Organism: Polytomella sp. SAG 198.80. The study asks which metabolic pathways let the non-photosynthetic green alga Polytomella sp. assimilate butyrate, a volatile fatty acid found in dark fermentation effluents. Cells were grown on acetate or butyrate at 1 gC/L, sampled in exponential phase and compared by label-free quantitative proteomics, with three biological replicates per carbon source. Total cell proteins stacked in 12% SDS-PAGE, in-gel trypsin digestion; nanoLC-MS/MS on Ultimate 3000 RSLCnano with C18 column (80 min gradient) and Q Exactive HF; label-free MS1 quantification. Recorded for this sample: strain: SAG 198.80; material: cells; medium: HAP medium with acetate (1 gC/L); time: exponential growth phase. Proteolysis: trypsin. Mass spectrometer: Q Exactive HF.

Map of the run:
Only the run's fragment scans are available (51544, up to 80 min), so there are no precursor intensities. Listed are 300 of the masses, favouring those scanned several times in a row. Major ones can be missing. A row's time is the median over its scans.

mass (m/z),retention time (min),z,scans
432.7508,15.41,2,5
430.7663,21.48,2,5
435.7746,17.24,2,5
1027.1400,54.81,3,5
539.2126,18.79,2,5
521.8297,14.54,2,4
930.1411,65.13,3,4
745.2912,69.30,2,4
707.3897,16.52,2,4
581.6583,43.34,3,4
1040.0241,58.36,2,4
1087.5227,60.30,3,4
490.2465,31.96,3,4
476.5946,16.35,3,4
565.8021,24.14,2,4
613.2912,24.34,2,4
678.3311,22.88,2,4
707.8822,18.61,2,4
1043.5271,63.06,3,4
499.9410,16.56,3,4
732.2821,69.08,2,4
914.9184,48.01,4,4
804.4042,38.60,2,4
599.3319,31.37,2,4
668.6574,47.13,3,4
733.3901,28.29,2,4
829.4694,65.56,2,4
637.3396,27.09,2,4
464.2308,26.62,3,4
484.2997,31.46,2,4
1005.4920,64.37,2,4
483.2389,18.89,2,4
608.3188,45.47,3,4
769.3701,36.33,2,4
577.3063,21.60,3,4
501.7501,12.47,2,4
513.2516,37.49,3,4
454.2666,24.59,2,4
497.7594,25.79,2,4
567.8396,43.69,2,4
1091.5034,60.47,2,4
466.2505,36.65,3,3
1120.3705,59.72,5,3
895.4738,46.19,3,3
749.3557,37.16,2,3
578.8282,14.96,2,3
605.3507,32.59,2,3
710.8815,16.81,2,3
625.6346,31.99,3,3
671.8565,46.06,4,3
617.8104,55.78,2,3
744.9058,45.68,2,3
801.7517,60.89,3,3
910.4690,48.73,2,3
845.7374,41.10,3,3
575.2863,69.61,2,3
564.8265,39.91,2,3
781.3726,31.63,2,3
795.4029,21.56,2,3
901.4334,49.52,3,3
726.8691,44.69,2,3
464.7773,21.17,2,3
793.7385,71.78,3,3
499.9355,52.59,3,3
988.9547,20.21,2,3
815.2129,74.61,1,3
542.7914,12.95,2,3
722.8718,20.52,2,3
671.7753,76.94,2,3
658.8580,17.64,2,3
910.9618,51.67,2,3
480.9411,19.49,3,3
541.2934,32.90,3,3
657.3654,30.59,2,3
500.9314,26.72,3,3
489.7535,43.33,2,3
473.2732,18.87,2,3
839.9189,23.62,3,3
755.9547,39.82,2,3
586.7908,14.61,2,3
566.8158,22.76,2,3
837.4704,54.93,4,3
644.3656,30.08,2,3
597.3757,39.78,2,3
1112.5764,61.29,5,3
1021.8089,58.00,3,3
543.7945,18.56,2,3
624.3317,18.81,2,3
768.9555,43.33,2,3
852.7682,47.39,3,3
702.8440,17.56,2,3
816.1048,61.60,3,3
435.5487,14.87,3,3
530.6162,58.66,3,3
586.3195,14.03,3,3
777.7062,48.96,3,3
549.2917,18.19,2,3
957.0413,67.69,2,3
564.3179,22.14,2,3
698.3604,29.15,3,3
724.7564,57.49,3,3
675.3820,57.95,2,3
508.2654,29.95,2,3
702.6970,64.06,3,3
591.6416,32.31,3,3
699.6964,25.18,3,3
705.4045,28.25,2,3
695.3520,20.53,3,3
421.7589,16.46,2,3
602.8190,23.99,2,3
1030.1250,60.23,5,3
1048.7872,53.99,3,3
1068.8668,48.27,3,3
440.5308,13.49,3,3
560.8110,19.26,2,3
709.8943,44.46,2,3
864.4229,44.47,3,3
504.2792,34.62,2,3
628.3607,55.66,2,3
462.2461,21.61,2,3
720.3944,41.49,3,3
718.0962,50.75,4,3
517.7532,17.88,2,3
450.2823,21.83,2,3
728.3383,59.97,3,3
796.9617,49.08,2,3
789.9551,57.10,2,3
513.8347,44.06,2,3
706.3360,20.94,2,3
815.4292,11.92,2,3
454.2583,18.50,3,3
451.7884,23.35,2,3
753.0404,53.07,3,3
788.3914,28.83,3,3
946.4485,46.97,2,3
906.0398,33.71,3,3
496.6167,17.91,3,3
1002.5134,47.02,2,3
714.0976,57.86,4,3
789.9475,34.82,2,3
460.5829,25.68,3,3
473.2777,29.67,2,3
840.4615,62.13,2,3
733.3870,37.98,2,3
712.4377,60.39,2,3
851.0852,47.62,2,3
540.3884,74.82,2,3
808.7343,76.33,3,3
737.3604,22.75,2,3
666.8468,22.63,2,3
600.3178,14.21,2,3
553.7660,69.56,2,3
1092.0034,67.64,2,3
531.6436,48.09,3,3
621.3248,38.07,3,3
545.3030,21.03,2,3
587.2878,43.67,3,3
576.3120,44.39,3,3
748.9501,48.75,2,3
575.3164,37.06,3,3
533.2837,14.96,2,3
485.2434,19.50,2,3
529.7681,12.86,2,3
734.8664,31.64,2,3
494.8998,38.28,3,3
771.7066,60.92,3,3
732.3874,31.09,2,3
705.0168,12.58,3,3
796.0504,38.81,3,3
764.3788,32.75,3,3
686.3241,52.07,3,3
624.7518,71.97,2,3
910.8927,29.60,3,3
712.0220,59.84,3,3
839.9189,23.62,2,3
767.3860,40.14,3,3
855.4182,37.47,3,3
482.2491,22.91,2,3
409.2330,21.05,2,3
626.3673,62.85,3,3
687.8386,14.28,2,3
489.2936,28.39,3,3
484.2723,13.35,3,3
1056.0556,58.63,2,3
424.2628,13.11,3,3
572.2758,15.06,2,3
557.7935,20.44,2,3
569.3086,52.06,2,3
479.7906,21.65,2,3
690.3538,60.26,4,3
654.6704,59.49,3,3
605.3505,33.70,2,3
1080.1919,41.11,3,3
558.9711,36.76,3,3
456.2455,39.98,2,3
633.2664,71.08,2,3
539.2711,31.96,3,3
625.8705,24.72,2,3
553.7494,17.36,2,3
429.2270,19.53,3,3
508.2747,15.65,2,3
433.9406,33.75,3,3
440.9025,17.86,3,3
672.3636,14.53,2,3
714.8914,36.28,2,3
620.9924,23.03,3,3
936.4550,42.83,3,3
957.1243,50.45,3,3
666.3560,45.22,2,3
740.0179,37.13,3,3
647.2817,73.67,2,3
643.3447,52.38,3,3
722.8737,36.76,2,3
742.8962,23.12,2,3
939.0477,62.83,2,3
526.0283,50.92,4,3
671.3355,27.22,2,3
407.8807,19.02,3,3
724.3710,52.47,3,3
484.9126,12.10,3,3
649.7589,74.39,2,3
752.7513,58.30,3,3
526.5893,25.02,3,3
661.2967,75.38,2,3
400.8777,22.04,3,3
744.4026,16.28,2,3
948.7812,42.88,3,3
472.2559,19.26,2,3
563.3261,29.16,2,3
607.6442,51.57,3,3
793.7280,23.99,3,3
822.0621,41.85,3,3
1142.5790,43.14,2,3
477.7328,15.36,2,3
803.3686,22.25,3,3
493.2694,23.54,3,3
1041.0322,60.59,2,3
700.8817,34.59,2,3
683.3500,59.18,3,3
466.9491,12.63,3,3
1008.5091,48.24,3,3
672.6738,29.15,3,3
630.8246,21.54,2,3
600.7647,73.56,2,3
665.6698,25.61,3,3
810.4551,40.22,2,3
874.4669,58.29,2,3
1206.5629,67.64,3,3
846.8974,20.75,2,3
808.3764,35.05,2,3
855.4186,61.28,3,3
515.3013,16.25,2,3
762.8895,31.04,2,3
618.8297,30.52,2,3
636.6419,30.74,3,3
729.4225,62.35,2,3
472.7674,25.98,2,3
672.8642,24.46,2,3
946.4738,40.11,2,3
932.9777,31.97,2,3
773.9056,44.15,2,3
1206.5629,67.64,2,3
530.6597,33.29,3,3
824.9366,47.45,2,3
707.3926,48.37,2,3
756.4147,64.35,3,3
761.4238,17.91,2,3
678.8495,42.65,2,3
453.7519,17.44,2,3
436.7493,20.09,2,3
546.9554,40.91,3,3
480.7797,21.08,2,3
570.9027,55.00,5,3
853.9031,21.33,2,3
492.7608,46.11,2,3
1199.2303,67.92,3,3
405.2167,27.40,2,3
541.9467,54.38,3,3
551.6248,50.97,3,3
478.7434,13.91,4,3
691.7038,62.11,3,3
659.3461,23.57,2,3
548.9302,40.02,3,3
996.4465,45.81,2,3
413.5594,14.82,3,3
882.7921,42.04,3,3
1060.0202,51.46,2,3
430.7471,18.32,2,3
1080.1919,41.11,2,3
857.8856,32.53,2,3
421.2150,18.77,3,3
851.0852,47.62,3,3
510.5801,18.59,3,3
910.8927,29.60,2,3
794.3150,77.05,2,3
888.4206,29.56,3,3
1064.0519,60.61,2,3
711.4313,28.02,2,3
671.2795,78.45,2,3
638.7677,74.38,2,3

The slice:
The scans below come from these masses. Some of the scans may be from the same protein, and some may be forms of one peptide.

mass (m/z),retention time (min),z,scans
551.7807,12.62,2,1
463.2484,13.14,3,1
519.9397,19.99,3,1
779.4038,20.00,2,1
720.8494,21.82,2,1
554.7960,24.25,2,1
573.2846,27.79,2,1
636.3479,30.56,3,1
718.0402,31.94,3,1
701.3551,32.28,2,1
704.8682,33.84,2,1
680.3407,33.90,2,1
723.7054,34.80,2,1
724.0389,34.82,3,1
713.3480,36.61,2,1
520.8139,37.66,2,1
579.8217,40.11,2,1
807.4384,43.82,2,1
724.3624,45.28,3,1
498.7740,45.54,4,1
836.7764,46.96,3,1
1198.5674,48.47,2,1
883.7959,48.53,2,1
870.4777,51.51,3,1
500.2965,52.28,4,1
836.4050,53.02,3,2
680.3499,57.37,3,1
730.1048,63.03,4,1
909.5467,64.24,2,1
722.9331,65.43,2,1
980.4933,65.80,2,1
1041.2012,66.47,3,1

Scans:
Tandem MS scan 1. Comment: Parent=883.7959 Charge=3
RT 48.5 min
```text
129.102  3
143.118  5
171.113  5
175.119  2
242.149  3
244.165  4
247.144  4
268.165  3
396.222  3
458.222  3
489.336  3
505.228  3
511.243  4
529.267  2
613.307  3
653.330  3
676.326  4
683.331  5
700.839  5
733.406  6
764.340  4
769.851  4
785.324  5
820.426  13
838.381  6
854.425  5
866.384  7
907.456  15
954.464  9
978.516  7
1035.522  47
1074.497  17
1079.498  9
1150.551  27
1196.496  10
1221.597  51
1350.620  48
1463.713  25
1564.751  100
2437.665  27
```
Possible peptides:
1. AVADTGALATLVTLEADGASSEDLKTK isolated at M+2: firm, 98%
Source protein: Sperm-associated antigen 6 (PPAR00522_LOCUS18693, A0A7S0VEK3, Polytomella parva)
Fragment ions:
489.336  y4
733.406  y6
820.426  y7
907.456  y8
978.516  y9
1035.522  y10
1150.551  y11
1221.597  y12
1350.620  y13
1463.713  y14
1564.751  y15
171.113  b2
242.149  b3
458.222  b5
129.102  y1-H2O
143.118  a2

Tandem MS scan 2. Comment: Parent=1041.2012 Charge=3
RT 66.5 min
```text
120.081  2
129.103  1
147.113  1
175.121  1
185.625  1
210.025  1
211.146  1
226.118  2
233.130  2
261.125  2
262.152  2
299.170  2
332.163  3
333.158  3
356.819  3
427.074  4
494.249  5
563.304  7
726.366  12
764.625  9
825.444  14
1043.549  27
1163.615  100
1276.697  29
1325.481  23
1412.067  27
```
Possible peptides:
1. LANYSDDLAEAVVQNEILPQLVYSLSEK: good, 90%
Source protein: Sperm-associated antigen 6 (PPAR00522_LOCUS18693, A0A7S0VEK3, Polytomella parva)
Fragment ions:
147.113  y1
563.304  y5
726.366  y6
825.444  y7
1163.615  y10
1276.697  y11
299.170  b3
129.103  y1-H2O
211.146  int. LP
226.118  int. PQ

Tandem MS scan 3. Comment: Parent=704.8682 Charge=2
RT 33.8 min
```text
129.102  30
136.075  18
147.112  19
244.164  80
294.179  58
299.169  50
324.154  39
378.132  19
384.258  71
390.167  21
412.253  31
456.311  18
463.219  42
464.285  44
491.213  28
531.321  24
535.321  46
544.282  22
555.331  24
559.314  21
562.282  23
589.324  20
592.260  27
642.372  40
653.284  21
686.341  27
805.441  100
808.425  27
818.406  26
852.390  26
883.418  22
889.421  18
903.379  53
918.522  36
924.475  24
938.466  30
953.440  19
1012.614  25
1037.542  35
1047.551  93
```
Possible peptides:
1. ITM[Oxidation]ELYADIVPK: firm, 99%
Source protein: Peptidyl-prolyl cis-trans isomerase (PPAR00522_LOCUS15291, A0A7S0V5V1, Polytomella parva)
Fragment ions:
147.112  y1
244.164  y2
456.311  y4
642.372  y6
805.441  y7
918.522  y8
1047.551  y9
491.213  b4
129.102  y1-H2O
889.421  b8-CH4SO
463.219  a4
378.132  int. TM[Oxidation]E
390.167  int. M[Oxidation]EL
136.075  immonium Y

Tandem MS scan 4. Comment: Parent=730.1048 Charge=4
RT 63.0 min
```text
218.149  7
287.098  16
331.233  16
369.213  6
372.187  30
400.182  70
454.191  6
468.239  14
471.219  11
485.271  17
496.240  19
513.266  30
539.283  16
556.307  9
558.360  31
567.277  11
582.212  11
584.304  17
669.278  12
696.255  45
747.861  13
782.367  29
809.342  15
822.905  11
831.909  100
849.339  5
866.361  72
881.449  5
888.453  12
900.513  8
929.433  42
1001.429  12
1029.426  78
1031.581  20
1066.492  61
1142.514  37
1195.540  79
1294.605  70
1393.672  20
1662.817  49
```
Possible peptides:
1. HEDAENIGYIIPATVVEHFISDYER: firm, 99%
Source protein: Protease Do-like PDZ domain-containing protein (PPAR00522_LOCUS5740, A0A7S0YCR3, Polytomella parva)
Fragment ions:
669.278  y5
782.367  y6
929.433  y7
1066.492  y8
1195.540  y9
1294.605  y10
1393.672  y11
747.861  y12²⁺
1662.817  y14
831.909  y14²⁺
888.453  y15²⁺
582.212  b5
696.255  b6
809.342  b7
866.361  b8
1029.426  b9
1142.514  b10
822.905  y14-H2O²⁺
849.339  b8-NH3
1001.429  a9
369.213  int. PATV

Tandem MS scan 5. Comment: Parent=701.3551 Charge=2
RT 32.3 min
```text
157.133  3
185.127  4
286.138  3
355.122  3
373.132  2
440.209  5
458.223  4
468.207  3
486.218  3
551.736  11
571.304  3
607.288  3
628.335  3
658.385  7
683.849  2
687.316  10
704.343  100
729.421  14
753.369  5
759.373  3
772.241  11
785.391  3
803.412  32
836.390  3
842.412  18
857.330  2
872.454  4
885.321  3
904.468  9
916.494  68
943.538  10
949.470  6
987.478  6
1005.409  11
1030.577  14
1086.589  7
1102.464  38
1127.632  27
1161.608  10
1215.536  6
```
Possible peptides:
1. EADGILVPGGFGNR: good, 90%
Source protein: CTP synthase (PPAR00522_LOCUS21650, A0A7S0VQB1, Polytomella parva)
Fragment ions:
607.288  y6
704.343  y7
803.412  y8
916.494  y9
1086.589  y11
373.132  b4
486.218  b5
687.316  y7-NH3
355.122  b4-H2O
468.207  b5-H2O
458.223  a5
286.138  int. DGI
Probably co-isolated: EAAPSTLALLQER, 2+, precursor 699.88. Ions: y5 658.385, y6 729.421, y9 1030.577, y10 1127.632

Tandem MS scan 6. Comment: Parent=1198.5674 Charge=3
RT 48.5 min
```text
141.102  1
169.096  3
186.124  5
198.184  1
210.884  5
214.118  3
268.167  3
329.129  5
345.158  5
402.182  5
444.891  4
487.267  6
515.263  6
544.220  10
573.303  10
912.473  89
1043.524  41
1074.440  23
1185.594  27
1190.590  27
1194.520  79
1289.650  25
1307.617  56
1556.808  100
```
Possible peptides:
1. NVMGIAEANSTEFEPAC[Carbamidomethyl]SQPAVVFMPEISTTHK isolated at M+1: fair, 80%
2. NVMGIAEAN[Deamidated]STEFEPAC[Carbamidomethyl]SQPAVVFMPEISTTHK: speculative, 5%
The 1 Da shift has two readings: isotope or deamidation.
Source protein: CTP synthase (PPAR00522_LOCUS21650, A0A7S0VQB1, Polytomella parva)
Fragment ions (first sequence):
573.303  y5
912.473  y8
1043.524  y9
1190.590  y10
1289.650  y11
1556.808  y14
214.118  b2
345.158  b3
402.182  b4
515.263  b5
186.124  a2
487.267  a5
141.102  int. PA-CO
169.096  int. PA
268.167  int. PAV
329.129  int. PAC[Carbamidomethyl]
544.220  int. PAC[Carbamidomethyl]SQ

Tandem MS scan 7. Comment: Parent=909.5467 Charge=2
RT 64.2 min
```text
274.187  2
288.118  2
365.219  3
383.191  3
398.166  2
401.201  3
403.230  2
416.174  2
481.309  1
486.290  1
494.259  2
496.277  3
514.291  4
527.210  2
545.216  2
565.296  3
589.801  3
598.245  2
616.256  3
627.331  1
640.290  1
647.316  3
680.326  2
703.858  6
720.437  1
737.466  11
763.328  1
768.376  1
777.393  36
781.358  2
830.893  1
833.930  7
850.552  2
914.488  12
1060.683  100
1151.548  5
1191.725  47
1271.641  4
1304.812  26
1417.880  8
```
Possible peptides:
1. ADTILIMPIIPAAPLLR: good, 90%
Source protein: Uncharacterized protein (PPAR00522_LOCUS20864, A0A7S0VIL0, Polytomella parva)
Fragment ions:
737.466  y7
850.552  y8
1060.683  y10
1191.725  y11
1304.812  y12
1417.880  y13
288.118  b3
401.201  b4
514.291  b5
481.309  y4-NH3
720.437  y7-NH3
383.191  b4-H2O
496.277  b5-H2O
486.290  a5

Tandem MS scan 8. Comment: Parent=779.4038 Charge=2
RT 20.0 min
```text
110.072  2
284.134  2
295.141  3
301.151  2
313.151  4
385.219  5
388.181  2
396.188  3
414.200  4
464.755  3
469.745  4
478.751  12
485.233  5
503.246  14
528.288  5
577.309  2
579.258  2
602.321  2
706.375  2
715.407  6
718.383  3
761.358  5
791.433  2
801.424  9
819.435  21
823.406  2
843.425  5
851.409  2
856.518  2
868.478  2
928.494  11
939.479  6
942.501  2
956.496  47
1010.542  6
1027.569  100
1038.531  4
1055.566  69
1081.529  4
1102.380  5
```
Possible peptides:
1. RLDGYLTHVPSQTA: good, 90%
Source protein: CTP synthase (PPAR00522_LOCUS21650, A0A7S0VQB1, Polytomella parva)
Fragment ions:
503.246  y5
602.321  y6
385.219  b3
718.383  b6
819.435  b7
956.496  b8
478.751  b8²⁺
1055.566  b9
528.288  b9²⁺
301.151  y3-H2O
388.181  y4-H2O
485.233  y5-H2O
801.424  b7-H2O
939.479  b8-NH3
469.745  b8-H2O²⁺
1038.531  b9-NH3
1027.569  a9
295.141  int. PSQ-H2O
313.151  int. PSQ
414.200  int. PSQT
110.072  immonium H

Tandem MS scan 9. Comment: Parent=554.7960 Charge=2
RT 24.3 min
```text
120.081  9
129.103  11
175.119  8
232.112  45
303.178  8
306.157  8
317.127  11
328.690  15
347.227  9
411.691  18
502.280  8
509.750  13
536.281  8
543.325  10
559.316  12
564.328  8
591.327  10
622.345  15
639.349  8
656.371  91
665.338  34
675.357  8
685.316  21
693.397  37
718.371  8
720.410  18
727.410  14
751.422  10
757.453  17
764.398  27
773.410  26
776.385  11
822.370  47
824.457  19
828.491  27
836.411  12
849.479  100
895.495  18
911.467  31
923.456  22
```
Possible peptides:
1. C[Carbamidomethyl]VGVAFQSLK: firm, 99%
Source protein: Protease Do-like PDZ domain-containing protein (PPAR00522_LOCUS5740, A0A7S0YCR3, Polytomella parva)
Fragment ions:
347.227  y3
622.345  y5
693.397  y6
849.479  y8
317.127  b3
129.103  y1-H2O
232.112  a2
120.081  immonium F

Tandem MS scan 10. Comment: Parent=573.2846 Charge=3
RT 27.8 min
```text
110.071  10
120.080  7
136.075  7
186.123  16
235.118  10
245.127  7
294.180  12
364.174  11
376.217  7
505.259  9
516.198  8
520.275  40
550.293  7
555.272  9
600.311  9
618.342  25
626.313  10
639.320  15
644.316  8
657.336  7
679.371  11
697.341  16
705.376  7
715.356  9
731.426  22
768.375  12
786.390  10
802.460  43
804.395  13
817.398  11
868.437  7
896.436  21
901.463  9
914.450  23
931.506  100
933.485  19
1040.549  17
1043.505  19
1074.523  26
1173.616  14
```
Possible peptides:
1. HPFYVAAQFHPEFK: firm, 99%
Source protein: CTP synthase (PPAR00522_LOCUS21650, A0A7S0VQB1, Polytomella parva)
Fragment ions:
294.180  y2
520.275  y4
657.336  y5
804.395  y6
1074.523  y9
235.118  b2
644.316  b5
715.356  b6
786.390  b7
914.450  b8
639.320  y5-H2O
364.174  b3-H2O
626.313  b5-H2O
697.341  b6-H2O
768.375  b7-H2O
896.436  b8-H2O
1043.505  b9-H2O
245.127  int. PF
110.071  immonium H
120.080  immonium F
136.075  immonium Y
Probably co-isolated: NVEAILEASAK, 2+, precursor 572.81. Ions: y4 376.217, y5 505.259, y6 618.342, y7 731.426, y8 802.460, y9 931.506

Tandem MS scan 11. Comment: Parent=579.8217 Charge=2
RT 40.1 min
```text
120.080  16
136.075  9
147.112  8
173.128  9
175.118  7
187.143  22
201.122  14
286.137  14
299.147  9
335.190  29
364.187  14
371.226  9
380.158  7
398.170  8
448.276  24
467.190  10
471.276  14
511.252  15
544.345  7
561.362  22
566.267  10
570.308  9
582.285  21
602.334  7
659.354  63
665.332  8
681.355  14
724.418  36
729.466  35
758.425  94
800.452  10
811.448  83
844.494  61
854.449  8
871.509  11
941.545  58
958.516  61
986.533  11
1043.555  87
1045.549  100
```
Possible peptides:
1. ISFSYLISTK: firm, 99%
Source protein: Protease Do-like PDZ domain-containing protein (PPAR00522_LOCUS5740, A0A7S0YCR3, Polytomella parva)
Fragment ions:
147.112  y1
335.190  y3
448.276  y4
561.362  y5
724.418  y6
811.448  y7
958.516  y8
1045.549  y9
201.122  b2
173.128  a2
364.187  int. SYL
380.158  int. FSY-H2O
398.170  int. FSY
511.252  int. FSYL
120.080  immonium F
136.075  immonium Y

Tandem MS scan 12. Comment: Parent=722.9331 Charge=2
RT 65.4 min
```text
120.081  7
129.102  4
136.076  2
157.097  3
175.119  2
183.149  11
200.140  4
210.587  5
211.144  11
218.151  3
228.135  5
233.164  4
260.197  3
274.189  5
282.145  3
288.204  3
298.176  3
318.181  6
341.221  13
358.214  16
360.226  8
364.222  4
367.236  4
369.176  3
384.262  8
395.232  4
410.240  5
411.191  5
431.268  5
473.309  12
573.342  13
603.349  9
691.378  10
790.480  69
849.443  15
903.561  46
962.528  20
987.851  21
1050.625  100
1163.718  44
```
Possible peptides:
1. PSPLFLGFILAAAK: firm, 99%
Source protein: CTP synthase (PPAR00522_LOCUS21650, A0A7S0VQB1, Polytomella parva)
Fragment ions:
218.151  y2
360.226  y4
473.309  y5
367.236  y7²⁺
790.480  y8
903.561  y9
1050.625  y10
1163.718  y11
282.145  b3
395.232  b4
129.102  y1-H2O
200.140  y2-H2O
157.097  a2
183.149  int. PL-CO
211.144  int. PL
298.176  int. SPL
318.181  int. FLG
358.214  int. PLF
431.268  int. LFLG
120.081  immonium F

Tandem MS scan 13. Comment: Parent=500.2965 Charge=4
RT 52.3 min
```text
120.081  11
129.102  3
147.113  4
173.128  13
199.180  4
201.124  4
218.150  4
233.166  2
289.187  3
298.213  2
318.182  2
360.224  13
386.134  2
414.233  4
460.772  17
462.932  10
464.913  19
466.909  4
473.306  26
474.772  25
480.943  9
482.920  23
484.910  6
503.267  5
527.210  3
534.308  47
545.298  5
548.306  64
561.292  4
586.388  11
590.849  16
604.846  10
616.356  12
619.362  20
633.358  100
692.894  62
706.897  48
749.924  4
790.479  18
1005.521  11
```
Compared with scan 12, this peptide measures about 553.31 Da heavier. Shared peaks include that scan's y2, y4, y5 and y8.
Possible peptides:
1. SRPGRPSPLFLGFILAAAK: firm, 99%
Source protein: CTP synthase (PPAR00522_LOCUS21650, A0A7S0VQB1, Polytomella parva)
Fragment ions:
147.113  y1
218.150  y2
289.187  y3
360.224  y4
473.306  y5
586.388  y6
790.479  y8
474.772  b9²⁺
548.306  b10²⁺
604.846  b11²⁺
633.358  b12²⁺
706.897  b13²⁺
129.102  y1-H2O
201.124  y2-NH3
298.213  int. ILA
318.182  int. FLG
120.081  immonium F

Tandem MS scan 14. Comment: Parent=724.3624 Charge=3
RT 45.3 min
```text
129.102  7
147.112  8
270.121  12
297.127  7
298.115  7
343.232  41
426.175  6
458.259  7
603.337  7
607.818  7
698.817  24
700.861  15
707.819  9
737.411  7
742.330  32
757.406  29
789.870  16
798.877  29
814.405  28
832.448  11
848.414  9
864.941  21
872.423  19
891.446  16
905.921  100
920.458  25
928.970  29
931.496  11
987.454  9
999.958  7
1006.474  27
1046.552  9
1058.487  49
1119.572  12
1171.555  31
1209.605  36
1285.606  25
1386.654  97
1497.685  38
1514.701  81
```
Possible peptides:
1. QWQTNLADRWDSLVDPVK: firm, 99%
Source protein: CTP synthase (PPAR00522_LOCUS21650, A0A7S0VQB1, Polytomella parva)
Fragment ions:
147.112  y1
343.232  y3
458.259  y4
607.818  y10²⁺
700.861  y12²⁺
757.406  y13²⁺
814.405  y14²⁺
864.941  y15²⁺
928.970  y16²⁺
707.819  b11²⁺
129.102  y1-H2O
920.458  y16-NH3²⁺
297.127  b2-H2O
298.115  b2-NH3
426.175  b3-NH3
698.817  b11-H2O²⁺
742.330  b12-H2O²⁺
798.877  b13-H2O²⁺
848.414  b14-H2O²⁺
905.921  b15-H2O²⁺

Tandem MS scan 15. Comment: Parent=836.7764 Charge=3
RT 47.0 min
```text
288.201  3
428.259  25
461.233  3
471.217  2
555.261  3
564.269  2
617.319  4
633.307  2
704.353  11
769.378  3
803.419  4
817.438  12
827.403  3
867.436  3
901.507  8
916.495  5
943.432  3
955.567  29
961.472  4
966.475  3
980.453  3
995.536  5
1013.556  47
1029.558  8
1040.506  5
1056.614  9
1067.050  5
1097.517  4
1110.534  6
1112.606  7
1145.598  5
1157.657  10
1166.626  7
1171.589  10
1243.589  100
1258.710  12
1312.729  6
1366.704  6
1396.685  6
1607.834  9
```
Possible peptides:
1. VGPSNFC[Carbamidomethyl]VVHVSLVPVISGVGEQK: good, 90%
Source protein: CTP synthase (PPAR00522_LOCUS21650, A0A7S0VQB1, Polytomella parva)
Fragment ions:
461.233  y4
617.319  y6
704.353  y7
817.438  y8
916.495  y9
1013.556  y10
1112.606  y11
1312.729  y13
1097.517  b10
1396.685  b13
995.536  y10-H2O
943.432  b9-NH3
633.307  b12-H2O²⁺
Probably co-isolated: HAGLPWELGLAEAHQTLVANDLR, 3+, precursor 837.77. Ions: y2 288.201, y8 901.507, y9 1029.558, b11 1145.598, y10 1166.626, y12 1366.704, y15 1607.834

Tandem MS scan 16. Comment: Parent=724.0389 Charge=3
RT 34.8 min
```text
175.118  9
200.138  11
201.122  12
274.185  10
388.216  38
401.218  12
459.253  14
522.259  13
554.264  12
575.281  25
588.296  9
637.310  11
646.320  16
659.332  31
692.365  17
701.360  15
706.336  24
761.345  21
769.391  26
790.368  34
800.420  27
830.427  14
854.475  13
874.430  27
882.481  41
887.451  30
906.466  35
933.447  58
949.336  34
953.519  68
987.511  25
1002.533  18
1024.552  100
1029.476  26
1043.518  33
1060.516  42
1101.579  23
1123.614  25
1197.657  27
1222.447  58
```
Possible peptides:
1. ALFVHSGGLAAVQQMAEAPGSK isolated at M+1: good, 85%
Source protein: Sperm-associated antigen 6 (PPAR00522_LOCUS18693, A0A7S0VEK3, Polytomella parva)
Fragment ions:
388.216  y4
459.253  y5
588.296  y6
659.332  y7
790.368  y8
769.391  b8
882.481  b9
953.519  b10
1024.552  b11
1123.614  b12
1029.476  y10-NH3

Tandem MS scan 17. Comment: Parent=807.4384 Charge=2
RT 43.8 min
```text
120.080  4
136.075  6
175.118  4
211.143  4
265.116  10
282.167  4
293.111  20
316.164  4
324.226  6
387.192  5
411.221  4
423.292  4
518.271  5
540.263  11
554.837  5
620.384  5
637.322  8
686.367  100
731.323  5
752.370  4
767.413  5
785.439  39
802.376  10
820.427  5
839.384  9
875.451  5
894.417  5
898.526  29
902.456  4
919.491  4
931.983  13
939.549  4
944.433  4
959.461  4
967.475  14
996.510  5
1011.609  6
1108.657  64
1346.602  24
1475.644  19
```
Possible peptides:
1. YEVNPLIVPALEEK: good, 90%
Source protein: CTP synthase (PPAR00522_LOCUS21650, A0A7S0VQB1, Polytomella parva)
Fragment ions:
686.367  y6
785.439  y7
898.526  y8
1011.609  y9
1108.657  y10
554.837  y10²⁺
293.111  b2
387.192  y3-H2O
265.116  a2
211.143  int. PL
324.226  int. PLI
411.221  int. PALE
540.263  int. PALEE
136.075  immonium Y

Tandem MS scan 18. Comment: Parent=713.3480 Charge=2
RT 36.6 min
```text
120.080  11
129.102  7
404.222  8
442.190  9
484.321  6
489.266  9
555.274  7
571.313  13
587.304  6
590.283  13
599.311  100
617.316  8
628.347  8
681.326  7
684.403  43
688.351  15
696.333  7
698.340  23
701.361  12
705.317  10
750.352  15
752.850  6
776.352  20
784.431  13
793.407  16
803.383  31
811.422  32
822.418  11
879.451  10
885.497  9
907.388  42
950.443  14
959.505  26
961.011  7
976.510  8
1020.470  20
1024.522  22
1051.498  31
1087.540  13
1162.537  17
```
Possible peptides:
1. GSFLLMADADGATR isolated at M+1: good, 90%
Source protein: dolichyl-phosphate beta-glucosyltransferase (PPAR00522_LOCUS11621, A0A7S0YGR4, Polytomella parva)
Fragment ions:
404.222  y4
590.283  y6
705.317  y7
776.352  y8
907.388  y9
1020.470  y10
120.080  immonium F

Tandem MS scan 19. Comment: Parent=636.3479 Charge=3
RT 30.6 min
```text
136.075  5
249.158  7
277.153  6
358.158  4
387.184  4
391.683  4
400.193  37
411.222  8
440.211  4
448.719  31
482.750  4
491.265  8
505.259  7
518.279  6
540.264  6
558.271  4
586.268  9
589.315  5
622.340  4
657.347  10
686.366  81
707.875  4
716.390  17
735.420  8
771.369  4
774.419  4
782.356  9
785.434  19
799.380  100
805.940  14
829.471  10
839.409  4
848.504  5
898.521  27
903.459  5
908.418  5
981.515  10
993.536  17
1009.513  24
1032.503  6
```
Compared with scan 17, the neutral mass is about 293.16 Da heavier. The peaks in common include that scan's y6, y7 and y8. Moved by the same mass: scan 17's b2 to 586.268 (b4 here).
Possible peptides:
1. HRYEVNPLIVPALEEK: firm, 99%
Source protein: CTP synthase (PPAR00522_LOCUS21650, A0A7S0VQB1, Polytomella parva)
Fragment ions:
518.279  y4
589.315  y5
686.366  y6
785.434  y7
898.521  y8
586.268  b4
799.380  b6
400.193  b6²⁺
448.719  b7²⁺
1009.513  b8
505.259  b8²⁺
387.184  y3-H2O
782.356  b6-NH3
391.683  b6-NH3²⁺
558.271  a4
981.515  a8
411.222  int. PALE
440.211  int. EVNP
540.264  int. PALEE
136.075  immonium Y

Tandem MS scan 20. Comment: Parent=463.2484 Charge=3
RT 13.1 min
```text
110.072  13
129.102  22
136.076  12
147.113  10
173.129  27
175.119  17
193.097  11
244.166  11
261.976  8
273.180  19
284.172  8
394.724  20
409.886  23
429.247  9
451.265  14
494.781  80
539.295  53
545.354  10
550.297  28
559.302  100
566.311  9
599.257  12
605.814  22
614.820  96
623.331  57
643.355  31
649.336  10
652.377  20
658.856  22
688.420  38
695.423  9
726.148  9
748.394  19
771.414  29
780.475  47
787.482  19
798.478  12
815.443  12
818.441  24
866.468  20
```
Possible peptides:
1. AAQESLQDTLRR: firm, 99%
Source protein: Uncharacterized protein (PPAR00522_LOCUS20864, A0A7S0VIL0, Polytomella parva)
Fragment ions:
175.119  y1
545.354  y4
273.180  y4²⁺
394.724  y6²⁺
451.265  y7²⁺
494.781  y8²⁺
559.302  y9²⁺
623.331  y10²⁺
658.856  y11²⁺
643.355  y5-NH3
771.414  y6-NH3
550.297  y9-H2O²⁺
614.820  y10-NH3²⁺

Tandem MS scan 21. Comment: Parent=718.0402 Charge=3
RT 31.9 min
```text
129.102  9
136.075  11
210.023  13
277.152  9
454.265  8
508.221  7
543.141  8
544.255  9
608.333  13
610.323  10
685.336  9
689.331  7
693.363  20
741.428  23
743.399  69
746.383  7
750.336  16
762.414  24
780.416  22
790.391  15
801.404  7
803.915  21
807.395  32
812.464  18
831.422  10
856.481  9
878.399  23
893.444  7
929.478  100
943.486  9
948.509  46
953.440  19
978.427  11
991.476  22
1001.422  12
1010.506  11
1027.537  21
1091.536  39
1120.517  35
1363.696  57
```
Possible peptides:
1. VPASVVASSYVGNINM[Oxidation]NSVVK isolated at M+1: tentative, 60%
Source protein: Protease Do-like PDZ domain-containing protein (PPAR00522_LOCUS5740, A0A7S0YCR3, Polytomella parva), if the peptide is right
Fragment ions:
693.363  y6
807.395  y7
1091.536  y10
454.265  b5
129.102  y1-H2O
790.391  y7-NH3
780.416  b9-H2O
943.486  b10-H2O
136.075  immonium Y

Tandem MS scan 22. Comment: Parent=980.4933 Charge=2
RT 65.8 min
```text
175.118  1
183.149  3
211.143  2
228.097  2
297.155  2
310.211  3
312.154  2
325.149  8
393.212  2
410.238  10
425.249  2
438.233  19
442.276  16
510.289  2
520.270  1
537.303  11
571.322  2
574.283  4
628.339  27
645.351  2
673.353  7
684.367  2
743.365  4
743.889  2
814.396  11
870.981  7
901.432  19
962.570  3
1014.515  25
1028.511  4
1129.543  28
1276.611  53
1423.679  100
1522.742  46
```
Possible peptides:
1. [Acetyl]-ANPIVFFDISADGEPLGR: firm, 99%
Source protein: Peptidyl-prolyl cis-trans isomerase (PPAR00522_LOCUS15291, A0A7S0V5V1, Polytomella parva)
Fragment ions:
175.118  y1
442.276  y4
571.322  y5
628.339  y6
743.365  y7
814.396  y8
901.432  y9
1014.515  y10
1129.543  y11
1276.611  y12
1423.679  y13
1522.742  y14
228.097  b2
325.149  b3
438.233  b4
537.303  b5
684.367  b6
425.249  y4-NH3
520.270  b5-NH3
297.155  a3
410.238  a4
183.149  int. PI-CO
211.143  int. PI
310.211  int. PIV

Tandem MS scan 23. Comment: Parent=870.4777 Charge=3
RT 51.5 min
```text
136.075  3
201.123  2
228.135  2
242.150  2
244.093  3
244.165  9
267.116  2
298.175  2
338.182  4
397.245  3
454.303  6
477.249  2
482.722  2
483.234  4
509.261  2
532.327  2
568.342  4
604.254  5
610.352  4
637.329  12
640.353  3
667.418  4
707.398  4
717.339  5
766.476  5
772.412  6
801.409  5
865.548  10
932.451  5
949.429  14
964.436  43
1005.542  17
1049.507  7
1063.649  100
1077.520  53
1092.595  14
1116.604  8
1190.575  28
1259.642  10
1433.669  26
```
Possible peptides:
1. LLHSGEPDDLINEIPTVVVNPLPK: good, 90%
Source protein: Hydroxyproline O-arabinosyltransferase-like domain-containing protein (PPAR00522_LOCUS507, A0A7S0UNF7, Polytomella parva)
Fragment ions:
244.165  y2
454.303  y4
568.342  y5
667.418  y6
766.476  y7
865.548  y8
1063.649  y10
532.327  y10²⁺
637.329  b6
964.436  b9
482.722  b9²⁺
1077.520  b10
1433.669  b13
717.339  b13²⁺
201.123  int. TV
228.135  int. IN
244.093  int. NE
298.175  int. PTV
338.182  int. LHS
397.245  int. PTVV
610.352  int. PTVVVN

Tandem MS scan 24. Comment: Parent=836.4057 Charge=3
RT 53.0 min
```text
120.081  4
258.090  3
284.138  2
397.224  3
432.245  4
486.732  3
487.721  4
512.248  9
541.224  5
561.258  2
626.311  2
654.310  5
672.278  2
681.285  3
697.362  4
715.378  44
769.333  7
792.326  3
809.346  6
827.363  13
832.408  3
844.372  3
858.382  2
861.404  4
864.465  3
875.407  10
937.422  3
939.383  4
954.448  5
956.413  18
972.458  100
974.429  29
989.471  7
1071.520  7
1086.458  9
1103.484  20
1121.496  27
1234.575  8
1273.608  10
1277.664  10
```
Possible peptides:
1. AGPNTNGSQFFIC[Carbamidomethyl]TVPTPWLDGK: good, 90%
Source protein: Peptidyl-prolyl cis-trans isomerase (PPAR00522_LOCUS15291, A0A7S0V5V1, Polytomella parva)
Fragment ions:
432.245  y4
715.378  y6
1273.608  y11
827.363  b9
974.429  b10
1121.496  b11
1234.575  b12
697.362  y6-H2O
832.408  y14-NH3²⁺
681.285  b8-H2O
809.346  b9-H2O
956.413  b10-H2O
1103.484  b11-H2O
284.138  int. PW
397.224  int. PWL
512.248  int. PWLD
120.081  immonium F

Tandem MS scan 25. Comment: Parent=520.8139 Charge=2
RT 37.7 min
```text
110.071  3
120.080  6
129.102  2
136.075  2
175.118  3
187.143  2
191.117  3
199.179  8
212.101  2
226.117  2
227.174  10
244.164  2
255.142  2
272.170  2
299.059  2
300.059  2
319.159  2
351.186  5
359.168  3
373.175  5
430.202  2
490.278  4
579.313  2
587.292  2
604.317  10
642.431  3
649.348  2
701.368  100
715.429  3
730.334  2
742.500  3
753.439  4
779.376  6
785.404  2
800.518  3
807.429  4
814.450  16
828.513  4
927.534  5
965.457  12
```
Possible peptides:
1. ILIPNFAPR: firm, 99%
Source protein: dolichyl-phosphate beta-glucosyltransferase (PPAR00522_LOCUS11621, A0A7S0YGR4, Polytomella parva)
Fragment ions:
175.118  y1
272.170  y2
490.278  y4
604.317  y5
701.368  y6
351.186  y6²⁺
814.450  y7
927.534  y8
227.174  b2
255.142  y2-NH3
587.292  y5-NH3
199.179  a2
212.101  int. PN
359.168  int. PNF
430.202  int. PNFA
120.080  immonium F

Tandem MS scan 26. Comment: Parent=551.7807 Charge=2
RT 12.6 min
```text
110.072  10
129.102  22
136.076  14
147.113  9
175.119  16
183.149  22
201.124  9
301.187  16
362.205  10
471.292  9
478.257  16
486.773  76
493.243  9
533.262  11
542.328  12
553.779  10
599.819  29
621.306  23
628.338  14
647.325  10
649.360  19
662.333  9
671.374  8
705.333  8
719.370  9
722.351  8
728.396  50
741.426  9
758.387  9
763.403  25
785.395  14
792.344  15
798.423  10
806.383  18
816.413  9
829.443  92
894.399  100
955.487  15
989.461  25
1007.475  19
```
Possible peptides:
1. LC[Carbamidomethyl]TGEAGIGPK: firm, 99%
Source protein: Peptidyl-prolyl cis-trans isomerase (PPAR00522_LOCUS15291, A0A7S0V5V1, Polytomella parva)
Fragment ions:
147.113  y1
301.187  y3
471.292  y5
542.328  y6
671.374  y7
728.396  y8
829.443  y9
129.102  y1-H2O

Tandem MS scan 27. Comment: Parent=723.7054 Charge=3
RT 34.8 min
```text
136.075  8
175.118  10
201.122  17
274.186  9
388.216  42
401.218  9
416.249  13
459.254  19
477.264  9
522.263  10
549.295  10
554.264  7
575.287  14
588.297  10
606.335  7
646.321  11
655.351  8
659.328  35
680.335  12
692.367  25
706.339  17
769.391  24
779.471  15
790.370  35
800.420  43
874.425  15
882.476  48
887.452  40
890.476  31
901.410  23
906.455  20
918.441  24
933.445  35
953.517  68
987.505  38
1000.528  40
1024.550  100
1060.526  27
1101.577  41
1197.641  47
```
Possible peptides:
1. ALFVHSGGLAAVQQMAEAPGSK: firm, 99%
Source protein: Sperm-associated antigen 6 (PPAR00522_LOCUS18693, A0A7S0VEK3, Polytomella parva)
Fragment ions:
388.216  y4
459.254  y5
588.297  y6
659.328  y7
790.370  y8
918.441  y9
655.351  b6
769.391  b8
882.476  b9
953.517  b10
477.264  b10²⁺
1024.550  b11
901.410  y9-NH3

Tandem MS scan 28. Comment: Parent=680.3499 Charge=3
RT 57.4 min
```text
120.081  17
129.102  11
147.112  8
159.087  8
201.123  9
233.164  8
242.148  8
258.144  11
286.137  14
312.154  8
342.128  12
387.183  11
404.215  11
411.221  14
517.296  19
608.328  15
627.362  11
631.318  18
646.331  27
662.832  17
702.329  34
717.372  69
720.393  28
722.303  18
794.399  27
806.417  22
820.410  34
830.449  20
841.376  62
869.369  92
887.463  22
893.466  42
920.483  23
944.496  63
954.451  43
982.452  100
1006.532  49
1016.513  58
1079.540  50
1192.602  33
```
Possible peptides: not identified

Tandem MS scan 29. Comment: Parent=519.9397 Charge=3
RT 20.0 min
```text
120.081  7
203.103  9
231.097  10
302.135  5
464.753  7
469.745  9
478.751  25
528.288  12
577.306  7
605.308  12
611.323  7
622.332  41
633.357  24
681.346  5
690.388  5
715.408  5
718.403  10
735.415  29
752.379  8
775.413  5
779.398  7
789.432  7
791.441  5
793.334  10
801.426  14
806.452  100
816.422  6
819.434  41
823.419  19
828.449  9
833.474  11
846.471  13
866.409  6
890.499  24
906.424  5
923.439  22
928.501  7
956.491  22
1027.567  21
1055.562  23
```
The same neutral mass as scan 8, in a different charge state and at about the same time. Recurring here: scan 8's b7, b8, b8²⁺, b9 and b9²⁺.
Possible peptides:
1. RLDGYLTHVPSQTA: good, 90%
Source protein: CTP synthase (PPAR00522_LOCUS21650, A0A7S0VQB1, Polytomella parva)
Fragment ions:
605.308  b5
718.403  b6
819.434  b7
956.491  b8
478.751  b8²⁺
1055.562  b9
528.288  b9²⁺
302.135  y3-NH3
801.426  b7-H2O
469.745  b8-H2O²⁺
611.323  b11-H2O²⁺
577.306  a5
791.441  a7
928.501  a8
1027.567  a9

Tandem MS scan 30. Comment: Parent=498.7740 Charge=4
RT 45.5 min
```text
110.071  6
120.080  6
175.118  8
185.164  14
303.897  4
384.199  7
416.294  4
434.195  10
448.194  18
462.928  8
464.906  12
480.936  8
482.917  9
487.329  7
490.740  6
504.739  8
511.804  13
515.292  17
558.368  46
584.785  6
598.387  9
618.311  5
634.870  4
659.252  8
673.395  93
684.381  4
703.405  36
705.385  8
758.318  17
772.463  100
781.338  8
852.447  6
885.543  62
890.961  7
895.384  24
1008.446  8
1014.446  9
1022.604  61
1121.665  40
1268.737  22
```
Possible peptides:
1. VINMEHFVHLVDAAIKR: firm, 99%
Source protein: Protease Do-like PDZ domain-containing protein (PPAR00522_LOCUS5740, A0A7S0YCR3, Polytomella parva)
Fragment ions:
175.118  y1
416.294  y3
487.329  y4
558.368  y5
673.395  y6
772.463  y7
885.543  y8
1022.604  y9
511.804  y9²⁺
1121.665  y10
1268.737  y11
634.870  y11²⁺
703.405  y12²⁺
185.164  a2
384.199  int. HFV
110.071  immonium H
120.080  immonium F

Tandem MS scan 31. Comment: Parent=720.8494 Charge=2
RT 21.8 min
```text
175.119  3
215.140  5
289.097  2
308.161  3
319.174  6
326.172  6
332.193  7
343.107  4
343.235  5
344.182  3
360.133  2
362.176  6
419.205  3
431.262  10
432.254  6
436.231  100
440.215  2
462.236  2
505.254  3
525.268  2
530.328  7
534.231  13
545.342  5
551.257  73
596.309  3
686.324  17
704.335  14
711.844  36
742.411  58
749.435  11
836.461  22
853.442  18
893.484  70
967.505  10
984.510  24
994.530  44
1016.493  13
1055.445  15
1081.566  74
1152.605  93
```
Possible peptides:
1. QC[Carbamidomethyl]ASTGSGFLISGR: firm, 99%
Source protein: Protease Do-like PDZ domain-containing protein (PPAR00522_LOCUS5740, A0A7S0YCR3, Polytomella parva)
Fragment ions:
175.119  y1
319.174  y3
432.254  y4
545.342  y5
749.435  y7
836.461  y8
893.484  y9
994.530  y10
1081.566  y11
1152.605  y12
289.097  b2
360.133  b3
343.107  b3-NH3
711.844  precursor-H2O²⁺
Probably co-isolated: ELTLNQPDVVNAK, 2+, precursor 720.89. Ions: y3 332.193, b3 344.182, y4 431.262, y5 530.328, y7 742.411, y9 984.510

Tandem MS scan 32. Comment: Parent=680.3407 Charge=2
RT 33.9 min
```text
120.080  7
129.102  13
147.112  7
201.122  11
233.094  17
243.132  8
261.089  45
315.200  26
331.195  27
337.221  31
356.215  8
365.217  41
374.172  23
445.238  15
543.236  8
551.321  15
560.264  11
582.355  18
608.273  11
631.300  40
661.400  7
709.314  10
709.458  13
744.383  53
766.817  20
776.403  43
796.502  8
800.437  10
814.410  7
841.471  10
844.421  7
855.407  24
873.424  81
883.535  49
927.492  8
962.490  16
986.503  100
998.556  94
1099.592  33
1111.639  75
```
Possible peptides:
1. MEILELADNPSK: firm, 99%
Source protein: CTP synthase (PPAR00522_LOCUS21650, A0A7S0VQB1, Polytomella parva)
Fragment ions:
147.112  y1
331.195  y3
445.238  y4
560.264  y5
631.300  y6
744.383  y7
873.424  y8
986.503  y9
1099.592  y10
261.089  b2
374.172  b3
129.102  y1-H2O
543.236  y5-NH3
855.407  y8-H2O
233.094  a2
243.132  int. EI
356.215  int. EIL

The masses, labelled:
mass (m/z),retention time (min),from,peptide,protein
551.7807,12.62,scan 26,LC[Carbamidomethyl]TGEAGIGPK,Peptidyl-prolyl cis-trans isomerase (A0A7S0V5V1)
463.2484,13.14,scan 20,AAQESLQDTLRR,Uncharacterized protein (A0A7S0VIL0)
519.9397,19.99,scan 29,RLDGYLTHVPSQTA,CTP synthase (A0A7S0VQB1)
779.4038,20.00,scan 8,RLDGYLTHVPSQTA,CTP synthase (A0A7S0VQB1)
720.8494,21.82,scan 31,QC[Carbamidomethyl]ASTGSGFLISGR,Protease Do-like PDZ domain-containing protein (A0A7S0YCR3)
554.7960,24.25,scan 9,C[Carbamidomethyl]VGVAFQSLK,Protease Do-like PDZ domain-containing protein (A0A7S0YCR3)
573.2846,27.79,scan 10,HPFYVAAQFHPEFK,CTP synthase (A0A7S0VQB1)
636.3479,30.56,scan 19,HRYEVNPLIVPALEEK,CTP synthase (A0A7S0VQB1)
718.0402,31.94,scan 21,VPASVVASSYVGNINM[Oxidation]NSVVK isolated at M+1 (uncertain),"Protease Do-like PDZ domain-containing protein (A0A7S0YCR3), if the peptide is right"
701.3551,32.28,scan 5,EADGILVPGGFGNR,CTP synthase (A0A7S0VQB1)
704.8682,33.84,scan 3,ITM[Oxidation]ELYADIVPK,Peptidyl-prolyl cis-trans isomerase (A0A7S0V5V1)
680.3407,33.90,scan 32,MEILELADNPSK,CTP synthase (A0A7S0VQB1)
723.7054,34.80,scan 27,ALFVHSGGLAAVQQMAEAPGSK,Sperm-associated antigen 6 (A0A7S0VEK3)
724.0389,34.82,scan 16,ALFVHSGGLAAVQQMAEAPGSK isolated at M+1,Sperm-associated antigen 6 (A0A7S0VEK3)
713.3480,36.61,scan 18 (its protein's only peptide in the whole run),GSFLLMADADGATR isolated at M+1,dolichyl-phosphate beta-glucosyltransferase (A0A7S0YGR4) (rests on one peptide)
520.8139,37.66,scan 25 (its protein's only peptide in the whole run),ILIPNFAPR,dolichyl-phosphate beta-glucosyltransferase (A0A7S0YGR4) (rests on one peptide)
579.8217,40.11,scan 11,ISFSYLISTK,Protease Do-like PDZ domain-containing protein (A0A7S0YCR3)
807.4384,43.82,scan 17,YEVNPLIVPALEEK,CTP synthase (A0A7S0VQB1)
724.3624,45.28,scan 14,QWQTNLADRWDSLVDPVK,CTP synthase (A0A7S0VQB1)
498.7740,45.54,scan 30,VINMEHFVHLVDAAIKR,Protease Do-like PDZ domain-containing protein (A0A7S0YCR3)
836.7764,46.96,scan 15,VGPSNFC[Carbamidomethyl]VVHVSLVPVISGVGEQK,CTP synthase (A0A7S0VQB1)
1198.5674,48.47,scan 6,NVMGIAEANSTEFEPAC[Carbamidomethyl]SQPAVVFMPEISTTHK isolated at M+1 (uncertain),CTP synthase (A0A7S0VQB1)
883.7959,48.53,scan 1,AVADTGALATLVTLEADGASSEDLKTK isolated at M+2,Sperm-associated antigen 6 (A0A7S0VEK3)
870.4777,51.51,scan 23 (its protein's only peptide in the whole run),LLHSGEPDDLINEIPTVVVNPLPK,Hydroxyproline O-arabinosyltransferase-like domain-containing protein (A0A7S0UNF7) (rests on one peptide)
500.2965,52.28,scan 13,SRPGRPSPLFLGFILAAAK,CTP synthase (A0A7S0VQB1)
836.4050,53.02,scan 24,AGPNTNGSQFFIC[Carbamidomethyl]TVPTPWLDGK,Peptidyl-prolyl cis-trans isomerase (A0A7S0V5V1)
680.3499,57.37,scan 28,unassigned,-
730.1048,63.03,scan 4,HEDAENIGYIIPATVVEHFISDYER,Protease Do-like PDZ domain-containing protein (A0A7S0YCR3)
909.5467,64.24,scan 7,ADTILIMPIIPAAPLLR,Uncharacterized protein (A0A7S0VIL0)
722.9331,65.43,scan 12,PSPLFLGFILAAAK,CTP synthase (A0A7S0VQB1)
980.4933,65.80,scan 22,[Acetyl]-ANPIVFFDISADGEPLGR,Peptidyl-prolyl cis-trans isomerase (A0A7S0V5V1)
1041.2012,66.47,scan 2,LANYSDDLAEAVVQNEILPQLVYSLSEK,Sperm-associated antigen 6 (A0A7S0VEK3)

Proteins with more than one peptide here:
- Scans 1, 2, 16 and 27: 3 peptides of Sperm-associated antigen 6 (PPAR00522_LOCUS18693, A0A7S0VEK3, Polytomella parva). These scans cover residues 68-95, 373-399 and 449-470 of its 510 residues.
- Scans 3, 22, 24 and 26: 4 peptides of Peptidyl-prolyl cis-trans isomerase (PPAR00522_LOCUS15291, A0A7S0V5V1, Polytomella parva). These scans cover residues 2-31, 39-49 and 111-133 of its 173 residues.
- Scans 4, 9, 11, 30 and 31: 5 peptides of Protease Do-like PDZ domain-containing protein (PPAR00522_LOCUS5740, A0A7S0YCR3, Polytomella parva). These scans cover residues 149-162, 289-323, 401-410 and 530-546 of its 571 residues. Scan 21 may belong here too.
- Scans 5, 6, 8, 10, 12, 13, 14, 15, 17, 19, 29 and 32: 11 peptides of CTP synthase (PPAR00522_LOCUS21650, A0A7S0VQB1, Polytomella parva). These scans cover residues 170-193, 283-300, 361-374, 410-442, 478-493 and 507-565 of its 565 residues.
- Scans 7 and 20: 2 peptides of Uncharacterized protein (PPAR00522_LOCUS20864, A0A7S0VIL0, Polytomella parva). These scans cover residues 80-91 and 95-111 of its 138 residues.
- Scans 18 and 25: 2 peptides of dolichyl-phosphate beta-glucosyltransferase (PPAR00522_LOCUS11621, A0A7S0YGR4, Polytomella parva). These scans cover residues 151-164 and 178-186 of its 346 residues.